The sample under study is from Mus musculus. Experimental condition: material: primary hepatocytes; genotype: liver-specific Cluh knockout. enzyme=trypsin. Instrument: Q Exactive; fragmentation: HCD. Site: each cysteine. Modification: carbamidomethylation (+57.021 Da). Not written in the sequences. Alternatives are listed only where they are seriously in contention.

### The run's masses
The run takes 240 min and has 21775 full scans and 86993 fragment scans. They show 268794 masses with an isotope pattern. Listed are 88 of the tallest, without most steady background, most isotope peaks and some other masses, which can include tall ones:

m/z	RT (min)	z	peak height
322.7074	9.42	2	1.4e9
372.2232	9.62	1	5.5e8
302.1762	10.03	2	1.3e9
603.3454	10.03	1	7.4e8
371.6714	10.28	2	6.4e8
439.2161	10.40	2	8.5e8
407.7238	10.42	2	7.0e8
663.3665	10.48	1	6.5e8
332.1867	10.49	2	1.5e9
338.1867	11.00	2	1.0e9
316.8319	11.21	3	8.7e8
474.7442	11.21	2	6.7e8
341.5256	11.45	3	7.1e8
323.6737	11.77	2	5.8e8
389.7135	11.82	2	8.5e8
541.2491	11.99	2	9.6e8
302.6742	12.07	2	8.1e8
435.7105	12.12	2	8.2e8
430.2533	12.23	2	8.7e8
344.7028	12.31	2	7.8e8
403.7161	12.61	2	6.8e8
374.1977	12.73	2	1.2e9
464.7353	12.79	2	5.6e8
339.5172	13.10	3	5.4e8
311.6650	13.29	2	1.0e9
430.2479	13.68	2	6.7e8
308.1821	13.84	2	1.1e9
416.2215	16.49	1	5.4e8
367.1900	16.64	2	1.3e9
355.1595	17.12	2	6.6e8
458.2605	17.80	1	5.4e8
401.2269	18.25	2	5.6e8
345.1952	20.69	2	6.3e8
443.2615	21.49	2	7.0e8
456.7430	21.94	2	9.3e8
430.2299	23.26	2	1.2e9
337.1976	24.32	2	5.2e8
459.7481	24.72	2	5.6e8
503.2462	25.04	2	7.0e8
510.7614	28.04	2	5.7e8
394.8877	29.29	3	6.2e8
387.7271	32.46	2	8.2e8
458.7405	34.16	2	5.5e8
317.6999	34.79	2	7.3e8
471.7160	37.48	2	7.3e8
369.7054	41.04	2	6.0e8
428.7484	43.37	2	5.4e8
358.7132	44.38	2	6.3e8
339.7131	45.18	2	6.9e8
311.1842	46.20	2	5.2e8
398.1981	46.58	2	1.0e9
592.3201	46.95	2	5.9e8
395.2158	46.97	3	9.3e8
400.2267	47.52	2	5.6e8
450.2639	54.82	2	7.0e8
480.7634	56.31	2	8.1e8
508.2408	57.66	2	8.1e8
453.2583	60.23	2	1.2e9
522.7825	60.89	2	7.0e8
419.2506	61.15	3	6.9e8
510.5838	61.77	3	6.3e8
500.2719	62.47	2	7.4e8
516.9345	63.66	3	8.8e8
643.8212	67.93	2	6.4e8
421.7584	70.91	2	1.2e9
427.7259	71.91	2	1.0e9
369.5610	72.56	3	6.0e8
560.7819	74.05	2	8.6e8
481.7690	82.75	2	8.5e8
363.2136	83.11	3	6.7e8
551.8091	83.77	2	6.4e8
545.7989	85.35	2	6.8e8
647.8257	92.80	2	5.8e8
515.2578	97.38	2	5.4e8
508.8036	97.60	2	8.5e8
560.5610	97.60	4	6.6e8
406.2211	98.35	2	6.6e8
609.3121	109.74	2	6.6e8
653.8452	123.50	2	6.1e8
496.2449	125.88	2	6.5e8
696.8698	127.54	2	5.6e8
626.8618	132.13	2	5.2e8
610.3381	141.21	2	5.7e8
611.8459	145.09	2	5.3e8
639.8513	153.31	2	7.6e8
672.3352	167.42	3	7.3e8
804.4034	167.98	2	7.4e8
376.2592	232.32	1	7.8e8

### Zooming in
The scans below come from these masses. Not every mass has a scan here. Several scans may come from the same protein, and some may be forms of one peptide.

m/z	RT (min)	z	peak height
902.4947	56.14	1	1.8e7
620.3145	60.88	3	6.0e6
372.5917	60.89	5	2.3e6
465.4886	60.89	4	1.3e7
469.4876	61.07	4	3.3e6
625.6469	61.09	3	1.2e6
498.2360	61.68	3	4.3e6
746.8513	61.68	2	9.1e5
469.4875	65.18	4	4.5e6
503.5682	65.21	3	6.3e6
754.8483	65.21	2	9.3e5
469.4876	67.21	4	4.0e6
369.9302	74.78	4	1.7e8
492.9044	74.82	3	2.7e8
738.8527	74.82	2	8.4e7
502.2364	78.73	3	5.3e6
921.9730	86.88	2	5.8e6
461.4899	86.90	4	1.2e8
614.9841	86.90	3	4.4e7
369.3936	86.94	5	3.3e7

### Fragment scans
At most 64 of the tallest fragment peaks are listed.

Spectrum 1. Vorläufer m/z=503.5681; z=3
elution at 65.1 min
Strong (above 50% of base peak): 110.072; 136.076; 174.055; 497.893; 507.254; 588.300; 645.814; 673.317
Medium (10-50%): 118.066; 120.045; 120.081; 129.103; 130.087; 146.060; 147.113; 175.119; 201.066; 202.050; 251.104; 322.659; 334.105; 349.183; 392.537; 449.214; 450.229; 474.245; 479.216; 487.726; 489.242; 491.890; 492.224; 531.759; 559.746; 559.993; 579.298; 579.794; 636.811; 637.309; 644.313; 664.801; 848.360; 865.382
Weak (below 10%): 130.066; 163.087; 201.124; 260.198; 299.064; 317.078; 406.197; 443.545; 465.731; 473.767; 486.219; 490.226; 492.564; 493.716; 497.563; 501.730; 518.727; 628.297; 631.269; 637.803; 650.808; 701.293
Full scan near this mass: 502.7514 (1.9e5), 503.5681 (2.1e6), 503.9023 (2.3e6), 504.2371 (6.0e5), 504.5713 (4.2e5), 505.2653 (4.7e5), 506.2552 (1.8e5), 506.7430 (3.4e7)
Likeliest peptide: W[+31.9898]DLDRFHGTSSR
Confidence: fairly high
From: Carbamoyl-phosphate synthase [ammonia], mitochondrial (Cps1, Q8C196)
Peak assignments: 110.072 = imm. H, 120.081 = imm. F, 175.119 = y1, 322.659 = y6^2, 334.105 = b2, 349.183 = y3, 392.537 = y10^3, 450.229 = y4, 465.731 = y8-NH3^2, 474.245 = y8^2, 489.242 = y5-H2O, 490.226 = y5-NH3, 497.563 = precursor-H2O^3, 497.893 = precursor-NH3^3, 501.730 = b7^2, 507.254 = y5, 531.759 = y9^2, 579.298 = y10-H2O^2, 579.794 = y10-H2O^2 M+1, 588.300 = y10^2, 636.811 = y11-H2O^2, 637.309 = y11-H2O^2 M+1, 644.313 = y6, 645.814 = y11^2, 701.293 = b5-NH3, 848.360 = b6-NH3, 865.382 = b6

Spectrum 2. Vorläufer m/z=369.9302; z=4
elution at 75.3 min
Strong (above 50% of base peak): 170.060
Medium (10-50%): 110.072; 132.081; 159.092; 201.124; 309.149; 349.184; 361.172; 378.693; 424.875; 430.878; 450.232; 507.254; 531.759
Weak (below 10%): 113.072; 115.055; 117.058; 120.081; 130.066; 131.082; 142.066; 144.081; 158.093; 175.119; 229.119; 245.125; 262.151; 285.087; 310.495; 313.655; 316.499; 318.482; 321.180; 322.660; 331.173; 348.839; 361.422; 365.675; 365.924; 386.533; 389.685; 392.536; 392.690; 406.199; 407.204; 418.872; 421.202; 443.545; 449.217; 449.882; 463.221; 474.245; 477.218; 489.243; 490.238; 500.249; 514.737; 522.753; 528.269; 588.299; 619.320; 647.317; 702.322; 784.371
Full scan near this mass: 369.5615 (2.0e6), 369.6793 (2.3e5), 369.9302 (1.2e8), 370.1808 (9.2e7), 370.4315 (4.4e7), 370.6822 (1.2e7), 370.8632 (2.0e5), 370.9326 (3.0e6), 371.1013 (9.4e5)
Compared with scan 1, the neutral mass is about 31.99 Da lighter. Recurring here: that scan's y3, y4, y5, y6^2, y8^2, y9^2, y10^2 and y10^3.
Likeliest peptide: WDLDRFHGTSSR
Confidence: high
From: Carbamoyl-phosphate synthase [ammonia], mitochondrial (Cps1, Q8C196)
Peak assignments: 110.072 = imm. H, 120.081 = imm. F, 158.093 = y1-NH3, 159.092 = imm. W, 175.119 = y1, 201.124 = int. DL-CO, 229.119 = int. DL, 245.125 = y2-NH3, 262.151 = y2, 313.655 = y6-H2O^2, 316.499 = y8^3, 322.660 = y6^2, 331.173 = y3-H2O, 349.184 = y3, 365.675 = precursor-NH3^4, 365.924 = precursor-NH3^4 M+1, 392.536 = y10^3, 430.878 = y11^3, 450.232 = y4, 474.245 = y8^2, 477.218 = b7-NH3^2, 489.243 = y5-H2O, 500.249 = int. DLDR, 507.254 = y5, 522.753 = y9-H2O^2, 531.759 = y9^2, 588.299 = y10^2

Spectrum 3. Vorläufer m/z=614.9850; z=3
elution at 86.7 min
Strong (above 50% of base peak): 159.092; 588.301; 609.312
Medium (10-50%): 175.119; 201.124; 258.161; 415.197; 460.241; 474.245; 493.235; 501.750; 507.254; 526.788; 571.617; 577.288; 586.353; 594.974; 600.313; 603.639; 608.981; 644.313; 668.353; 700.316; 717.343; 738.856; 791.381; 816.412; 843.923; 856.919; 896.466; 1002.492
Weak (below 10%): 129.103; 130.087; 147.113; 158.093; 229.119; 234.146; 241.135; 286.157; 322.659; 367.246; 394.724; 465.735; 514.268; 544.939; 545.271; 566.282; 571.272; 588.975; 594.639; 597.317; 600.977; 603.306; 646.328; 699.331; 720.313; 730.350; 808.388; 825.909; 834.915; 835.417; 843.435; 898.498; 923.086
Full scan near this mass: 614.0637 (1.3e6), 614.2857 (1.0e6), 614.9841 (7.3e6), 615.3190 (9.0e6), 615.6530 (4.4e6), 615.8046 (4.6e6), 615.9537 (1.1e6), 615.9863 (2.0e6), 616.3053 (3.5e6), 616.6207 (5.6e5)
Against scan 2, the neutral mass is about 366.24 Da heavier. The peaks in common include scan 2's y1, y5, y6^2, y8^2 and y10^2.
Likeliest peptide: IPRWDLDRFHGTSSR
Confidence: high
From: Carbamoyl-phosphate synthase [ammonia], mitochondrial (Cps1, Q8C196)
Peak assignments: 158.093 = y1-NH3, 159.092 = imm. W, 175.119 = y1, 322.659 = y6^2, 367.246 = b3, 465.735 = y8-NH3^2, 474.245 = y8^2, 507.254 = y5, 526.788 = b8^2, 544.939 = y13^3, 545.271 = y13^3 M+1, 577.288 = y14^3, 588.301 = y10^2, 608.981 = precursor-H2O^3, 609.312 = precursor-NH3^3, 644.313 = y6, 668.353 = b5, 738.856 = y12^2, 791.381 = y7, 808.388 = y13-NH3^2, 825.909 = b14-H2O^2, 834.915 = b14^2, 835.417 = b14^2 M+1, 856.919 = y14-NH3^2, 896.466 = b7
Further peaks fit a co-eluting peptide: DIWVQEPESK (2+, m/z 615.81): 147.113 = y1, 229.119 = b2, 234.146 = y2, 415.197 = b3, 460.241 = y4, 514.268 = b4, 717.343 = y6, 816.412 = y7, 1002.492 = y8

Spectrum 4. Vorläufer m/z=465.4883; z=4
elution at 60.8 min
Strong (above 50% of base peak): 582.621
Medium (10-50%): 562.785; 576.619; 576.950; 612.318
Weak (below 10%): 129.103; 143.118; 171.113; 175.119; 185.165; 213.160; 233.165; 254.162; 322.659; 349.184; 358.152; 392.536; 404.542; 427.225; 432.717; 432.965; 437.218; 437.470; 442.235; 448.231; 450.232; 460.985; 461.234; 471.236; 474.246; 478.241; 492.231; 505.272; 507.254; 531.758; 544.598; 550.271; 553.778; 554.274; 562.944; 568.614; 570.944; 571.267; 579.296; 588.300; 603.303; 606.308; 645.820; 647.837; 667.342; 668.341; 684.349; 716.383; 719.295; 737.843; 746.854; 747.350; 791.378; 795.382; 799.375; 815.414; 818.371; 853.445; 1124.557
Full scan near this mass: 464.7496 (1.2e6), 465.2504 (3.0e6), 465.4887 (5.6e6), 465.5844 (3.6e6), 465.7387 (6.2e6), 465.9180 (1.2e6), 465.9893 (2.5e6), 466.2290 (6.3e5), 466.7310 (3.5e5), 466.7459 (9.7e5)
Compared with scan 3, this peptide measures about 15.99 Da heavier. Shared peaks include that scan's y1, y5, y6^2, y7, y8^2 and y10^2. Shifted by that mass, divided by the ion's charge: that scan's b5 to 684.349, y12^2 to 746.854, y13^3 to 550.271, y14^3 to 582.621.
Likeliest peptide: IPRW[+15.9949]DLDRFHGTSSR
Confidence: fairly high
From: Carbamoyl-phosphate synthase [ammonia], mitochondrial (Cps1, Q8C196)
Peak assignments: 175.119 = y1, 254.162 = int. PR, 322.659 = y6^2, 349.184 = y3, 392.536 = y10^3, 437.218 = y14^4, 437.470 = y14^4 M+1, 450.232 = y4, 460.985 = precursor-H2O^4, 461.234 = precursor-NH3^4, 474.246 = y8^2, 507.254 = y5, 531.758 = y9^2, 550.271 = y13^3, 571.267 = int. PRW[+15.9949]D, 579.296 = y10-H2O^2, 582.621 = y14^3, 588.300 = y10^2, 645.820 = y11^2, 668.341 = b10-NH3^2, 684.349 = b5, 737.843 = y12-H2O^2, 746.854 = y12^2, 747.350 = y12^2 M+1, 791.378 = y7, 799.375 = int. PRW[+15.9949]DLD

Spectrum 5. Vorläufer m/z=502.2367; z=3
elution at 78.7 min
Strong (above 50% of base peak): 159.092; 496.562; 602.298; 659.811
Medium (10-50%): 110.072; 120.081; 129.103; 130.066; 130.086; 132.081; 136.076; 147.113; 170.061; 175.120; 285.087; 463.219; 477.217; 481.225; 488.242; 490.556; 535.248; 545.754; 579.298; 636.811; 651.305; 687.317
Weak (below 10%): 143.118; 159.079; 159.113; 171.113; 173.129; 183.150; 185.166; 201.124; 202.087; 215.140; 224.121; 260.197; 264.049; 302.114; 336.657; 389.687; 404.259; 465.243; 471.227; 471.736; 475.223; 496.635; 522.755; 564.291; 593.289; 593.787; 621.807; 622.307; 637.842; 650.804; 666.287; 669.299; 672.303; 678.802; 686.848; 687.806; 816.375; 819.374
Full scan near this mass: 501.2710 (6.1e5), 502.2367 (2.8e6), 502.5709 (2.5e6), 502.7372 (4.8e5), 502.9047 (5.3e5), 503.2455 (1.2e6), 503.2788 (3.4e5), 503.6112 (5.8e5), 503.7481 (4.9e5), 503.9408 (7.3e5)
Likeliest peptide: WDLDRFHGTS[+27.9949]SR
Confidence: very low
Also possible: WDLDRFHGTSS[+27.9949]R - very low; WDLDRFHGT[+27.9949]SSR - very low
From: Carbamoyl-phosphate synthase [ammonia], mitochondrial (Cps1, Q8C196)
Peak assignments (first sequence): 110.072 = imm. H, 120.081 = imm. F, 159.092 = imm. W, 175.120 = y1, 302.114 = b2, 336.657 = y6^2, 477.217 = b7-NH3^2, 488.242 = y8^2, 496.562 = precursor-NH3^3, 535.248 = y5, 545.754 = y9^2, 593.289 = y10-H2O^2, 593.787 = y10-NH3^2, 602.298 = y10^2, 650.804 = y11-H2O^2, 651.305 = y11-NH3^2, 659.811 = y11^2, 669.299 = b5-NH3, 672.303 = y6, 816.375 = b6-NH3, 819.374 = y7

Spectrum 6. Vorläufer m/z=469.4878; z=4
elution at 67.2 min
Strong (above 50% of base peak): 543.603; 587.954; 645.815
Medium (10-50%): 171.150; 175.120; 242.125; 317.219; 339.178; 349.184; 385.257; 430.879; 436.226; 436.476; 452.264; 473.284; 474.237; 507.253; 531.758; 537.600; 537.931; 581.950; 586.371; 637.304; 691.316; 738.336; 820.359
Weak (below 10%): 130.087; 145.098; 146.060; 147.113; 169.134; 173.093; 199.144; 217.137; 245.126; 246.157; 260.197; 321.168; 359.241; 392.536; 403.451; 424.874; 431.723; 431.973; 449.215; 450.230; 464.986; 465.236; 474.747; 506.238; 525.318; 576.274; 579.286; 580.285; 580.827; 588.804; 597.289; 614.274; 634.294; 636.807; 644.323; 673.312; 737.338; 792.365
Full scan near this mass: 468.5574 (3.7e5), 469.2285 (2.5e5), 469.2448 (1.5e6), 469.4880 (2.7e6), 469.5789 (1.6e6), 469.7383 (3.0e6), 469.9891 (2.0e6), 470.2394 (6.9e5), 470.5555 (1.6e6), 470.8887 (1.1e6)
Against scan 3, the neutral mass is about 31.99 Da heavier. The peaks in common include scan 3's y1 and y5. Moved by the same mass, divided by the ion's charge: that scan's y14^3 to 587.954.
Likeliest peptide: IPRW[+31.9898]DLDRFHGTSSR
Confidence: fairly high
From: Carbamoyl-phosphate synthase [ammonia], mitochondrial (Cps1, Q8C196)
Peak assignments: 175.120 = y1, 245.126 = y2-NH3, 349.184 = y3, 392.536 = y10^3, 430.879 = y11^3, 450.230 = y4, 464.986 = precursor-H2O^4, 465.236 = precursor-NH3^4, 507.253 = y5, 531.758 = y9^2, 587.954 = y14^3, 636.807 = y11-H2O^2, 637.304 = y11-NH3^2, 645.815 = y11^2

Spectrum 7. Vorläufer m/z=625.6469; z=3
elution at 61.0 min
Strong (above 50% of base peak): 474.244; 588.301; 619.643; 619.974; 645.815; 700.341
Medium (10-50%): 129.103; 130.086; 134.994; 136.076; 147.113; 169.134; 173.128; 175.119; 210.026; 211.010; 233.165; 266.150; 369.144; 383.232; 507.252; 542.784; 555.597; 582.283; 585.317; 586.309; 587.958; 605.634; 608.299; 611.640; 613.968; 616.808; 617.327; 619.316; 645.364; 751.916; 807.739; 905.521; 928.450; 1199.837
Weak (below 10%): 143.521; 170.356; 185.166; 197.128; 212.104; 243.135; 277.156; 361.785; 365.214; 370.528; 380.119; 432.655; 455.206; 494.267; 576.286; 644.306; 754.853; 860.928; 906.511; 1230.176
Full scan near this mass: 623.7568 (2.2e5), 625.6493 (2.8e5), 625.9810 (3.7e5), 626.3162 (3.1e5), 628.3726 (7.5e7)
Same neutral mass as scan 6, at another charge, but 6 min earlier. Shared peaks include scan 6's y1, y5, y11^2 and y14^3.
Likeliest peptide: IPRW[+31.9898]DLDRFHGTSSR
Confidence: fairly high
From: Carbamoyl-phosphate synthase [ammonia], mitochondrial (Cps1, Q8C196)
Peak assignments: 175.119 = y1, 474.244 = y8^2, 507.252 = y5, 542.784 = b8^2, 585.317 = b4, 587.958 = y14^3, 588.301 = y10^2, 619.643 = precursor-H2O^3, 619.974 = precursor-NH3^3, 644.306 = y6, 645.815 = y11^2, 700.341 = b5, 754.853 = y12^2, 928.450 = b7

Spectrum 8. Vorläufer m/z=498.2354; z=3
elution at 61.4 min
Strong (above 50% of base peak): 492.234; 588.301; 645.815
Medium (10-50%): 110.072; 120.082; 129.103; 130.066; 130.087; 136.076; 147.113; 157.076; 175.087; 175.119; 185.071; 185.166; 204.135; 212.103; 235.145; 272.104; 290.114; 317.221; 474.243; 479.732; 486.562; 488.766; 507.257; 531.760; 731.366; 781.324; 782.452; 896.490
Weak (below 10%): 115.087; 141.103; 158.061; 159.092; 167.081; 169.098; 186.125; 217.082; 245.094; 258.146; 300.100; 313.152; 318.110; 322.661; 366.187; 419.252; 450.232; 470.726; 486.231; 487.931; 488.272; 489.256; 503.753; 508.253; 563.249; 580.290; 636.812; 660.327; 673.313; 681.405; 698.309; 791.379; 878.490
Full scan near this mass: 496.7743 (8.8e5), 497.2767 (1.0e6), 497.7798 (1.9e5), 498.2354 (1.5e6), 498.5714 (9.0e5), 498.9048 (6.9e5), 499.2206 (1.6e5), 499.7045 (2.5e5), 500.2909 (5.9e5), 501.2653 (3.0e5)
Against scan 2, the neutral mass is about 15.99 Da heavier. Shared peaks include that scan's y1, y4, y5, y6^2, y8^2, y9^2 and y10^2.
Likeliest peptide: W[+15.9949]DLDRFHGTSSR
Confidence: fairly high
From: Carbamoyl-phosphate synthase [ammonia], mitochondrial (Cps1, Q8C196)
Peak assignments: 110.072 = imm. H, 120.082 = imm. F, 159.092 = imm. W, 175.087 = a1, 175.119 = y1, 290.114 = a2, 300.100 = b2-H2O, 318.110 = b2, 322.661 = y6^2, 450.232 = y4, 474.243 = y8^2, 492.234 = precursor-H2O^3, 507.257 = y5, 531.760 = y9^2, 588.301 = y10^2, 636.812 = y11-H2O^2, 645.815 = y11^2, 791.379 = y7

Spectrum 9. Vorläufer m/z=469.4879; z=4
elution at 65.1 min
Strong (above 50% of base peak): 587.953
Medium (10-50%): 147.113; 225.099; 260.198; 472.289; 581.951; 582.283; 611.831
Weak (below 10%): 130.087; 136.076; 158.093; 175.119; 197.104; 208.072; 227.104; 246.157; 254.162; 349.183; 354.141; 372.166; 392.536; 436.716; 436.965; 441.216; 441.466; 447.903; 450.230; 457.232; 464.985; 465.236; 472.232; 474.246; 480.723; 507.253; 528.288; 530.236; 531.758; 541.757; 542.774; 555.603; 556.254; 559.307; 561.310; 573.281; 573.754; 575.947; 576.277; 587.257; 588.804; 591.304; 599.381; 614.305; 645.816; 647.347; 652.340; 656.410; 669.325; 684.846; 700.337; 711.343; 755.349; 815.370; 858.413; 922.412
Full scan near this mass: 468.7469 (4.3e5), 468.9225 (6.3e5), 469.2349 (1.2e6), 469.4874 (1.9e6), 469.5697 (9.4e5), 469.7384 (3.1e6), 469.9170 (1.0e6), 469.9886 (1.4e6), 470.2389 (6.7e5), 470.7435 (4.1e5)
Same precursor as scan 6, but 2 min earlier. Shared peaks include scan 6's y1, y3, y4, y5, y9^2, y10^3, y11^2 and y14^3.
Likeliest peptide: IPRW[+31.9898]DLDRFHGTSSR
Confidence: fairly high
From: Carbamoyl-phosphate synthase [ammonia], mitochondrial (Cps1, Q8C196)
Peak assignments: 158.093 = y1-NH3, 175.119 = y1, 349.183 = y3, 392.536 = y10^3, 441.216 = y14^4, 441.466 = y14^4 M+1, 450.230 = y4, 464.985 = precursor-H2O^4, 465.236 = precursor-NH3^4, 472.232 = int. PRW[+31.9898], 474.246 = y8^2, 507.253 = y5, 531.758 = y9^2, 555.603 = y13^3, 587.257 = int. PRW[+31.9898]D, 587.953 = y14^3, 645.816 = y11^2, 684.846 = b10^2, 700.337 = b5, 815.370 = int. PRW[+31.9898]DLD

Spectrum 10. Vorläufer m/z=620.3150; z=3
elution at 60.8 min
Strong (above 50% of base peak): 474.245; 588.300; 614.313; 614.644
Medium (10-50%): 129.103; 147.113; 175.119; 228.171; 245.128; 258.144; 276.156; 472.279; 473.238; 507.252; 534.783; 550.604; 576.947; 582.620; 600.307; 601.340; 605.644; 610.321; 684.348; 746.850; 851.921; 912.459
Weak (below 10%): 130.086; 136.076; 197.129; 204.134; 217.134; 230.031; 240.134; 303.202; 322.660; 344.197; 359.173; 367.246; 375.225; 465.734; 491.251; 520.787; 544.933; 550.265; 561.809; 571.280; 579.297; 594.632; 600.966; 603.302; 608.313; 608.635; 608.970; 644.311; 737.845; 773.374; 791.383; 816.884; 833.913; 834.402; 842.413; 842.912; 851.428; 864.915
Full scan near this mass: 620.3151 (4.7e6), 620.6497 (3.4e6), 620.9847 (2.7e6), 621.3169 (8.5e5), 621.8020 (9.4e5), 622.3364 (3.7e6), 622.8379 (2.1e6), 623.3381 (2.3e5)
Same neutral mass as scan 4, in a different charge state and at about the same time. Recurring here: that scan's y1, y5, y6^2, y7, y8^2, y10^2, y12^2 and y14^3.
Likeliest peptide: IPRW[+15.9949]DLDRFHGTSSR
Confidence: medium
From: Carbamoyl-phosphate synthase [ammonia], mitochondrial (Cps1, Q8C196), if the peptide is right
Peak assignments: 175.119 = y1, 245.128 = y2-NH3, 276.156 = b4-H2O^2, 322.660 = y6^2, 367.246 = b3, 465.734 = y8-NH3^2, 474.245 = y8^2, 507.252 = y5, 534.783 = b8^2, 579.297 = y10-H2O^2, 582.620 = y14^3, 588.300 = y10^2, 608.313 = b9^2, 614.313 = precursor-H2O^3, 614.644 = precursor-NH3^3, 644.311 = y6, 684.348 = b5, 737.845 = y12-H2O^2, 746.850 = y12^2, 773.374 = y7-H2O, 791.383 = y7, 833.913 = b14-H2O^2, 834.402 = b14-NH3^2, 842.912 = b14^2, 864.915 = y14-NH3^2, 912.459 = b7

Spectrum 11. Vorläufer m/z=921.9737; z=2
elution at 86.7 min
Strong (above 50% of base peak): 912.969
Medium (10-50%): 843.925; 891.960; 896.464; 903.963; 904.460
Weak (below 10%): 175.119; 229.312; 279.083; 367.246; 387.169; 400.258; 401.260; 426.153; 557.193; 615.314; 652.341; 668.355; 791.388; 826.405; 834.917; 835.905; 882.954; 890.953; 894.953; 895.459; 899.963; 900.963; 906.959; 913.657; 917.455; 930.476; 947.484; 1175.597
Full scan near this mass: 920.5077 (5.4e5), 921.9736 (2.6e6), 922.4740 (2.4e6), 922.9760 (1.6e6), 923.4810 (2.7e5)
The same neutral mass as scan 3, in a different charge state and at about the same time. Shared peaks include scan 3's b3, b5, b7, b14^2, y1 and y7.
Likeliest peptide: IPRWDLDRFHGTSSR
Confidence: fairly high
From: Carbamoyl-phosphate synthase [ammonia], mitochondrial (Cps1, Q8C196)
Peak assignments: 175.119 = y1, 367.246 = b3, 668.355 = b5, 791.388 = y7, 826.405 = b14-NH3^2, 834.917 = b14^2, 896.464 = b7, 912.969 = precursor-H2O^2, 947.484 = y8, 1175.597 = y10

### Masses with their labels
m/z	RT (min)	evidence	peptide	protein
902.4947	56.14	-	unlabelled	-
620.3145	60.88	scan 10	IPRW[+15.9949]DLDRFHGTSSR (uncertain)	Cps1, if the peptide is right
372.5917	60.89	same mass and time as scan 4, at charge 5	IPRW[+15.9949]DLDRFHGTSSR	Cps1
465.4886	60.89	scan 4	IPRW[+15.9949]DLDRFHGTSSR	Cps1
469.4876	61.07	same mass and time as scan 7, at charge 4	IPRW[+31.9898]DLDRFHGTSSR	Cps1
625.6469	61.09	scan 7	IPRW[+31.9898]DLDRFHGTSSR	Cps1
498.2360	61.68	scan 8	W[+15.9949]DLDRFHGTSSR	Cps1
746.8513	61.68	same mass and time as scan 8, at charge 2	W[+15.9949]DLDRFHGTSSR	Cps1
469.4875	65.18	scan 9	IPRW[+31.9898]DLDRFHGTSSR	Cps1
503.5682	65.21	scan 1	W[+31.9898]DLDRFHGTSSR	Cps1
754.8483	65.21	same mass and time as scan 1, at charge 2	W[+31.9898]DLDRFHGTSSR	Cps1
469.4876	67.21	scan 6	IPRW[+31.9898]DLDRFHGTSSR	Cps1
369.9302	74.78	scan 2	WDLDRFHGTSSR	Cps1
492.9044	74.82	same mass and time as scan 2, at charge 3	WDLDRFHGTSSR	Cps1
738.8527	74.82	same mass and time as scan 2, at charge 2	WDLDRFHGTSSR	Cps1
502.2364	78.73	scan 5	WDLDRFHGTS[+27.9949]SR (site uncertain)	Cps1
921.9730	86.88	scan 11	IPRWDLDRFHGTSSR	Cps1
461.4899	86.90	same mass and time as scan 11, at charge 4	IPRWDLDRFHGTSSR	Cps1
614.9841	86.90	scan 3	IPRWDLDRFHGTSSR	Cps1
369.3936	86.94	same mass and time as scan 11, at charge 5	IPRWDLDRFHGTSSR	Cps1

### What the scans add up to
- Scans 1, 2, 3, 4, 5, 6, 7, 8, 9 and 11: 2 peptides of Carbamoyl-phosphate synthase [ammonia], mitochondrial (Cps1, Q8C196). These scans cover residues 773-787 of its 1500 residues. Scan 10 may belong here too.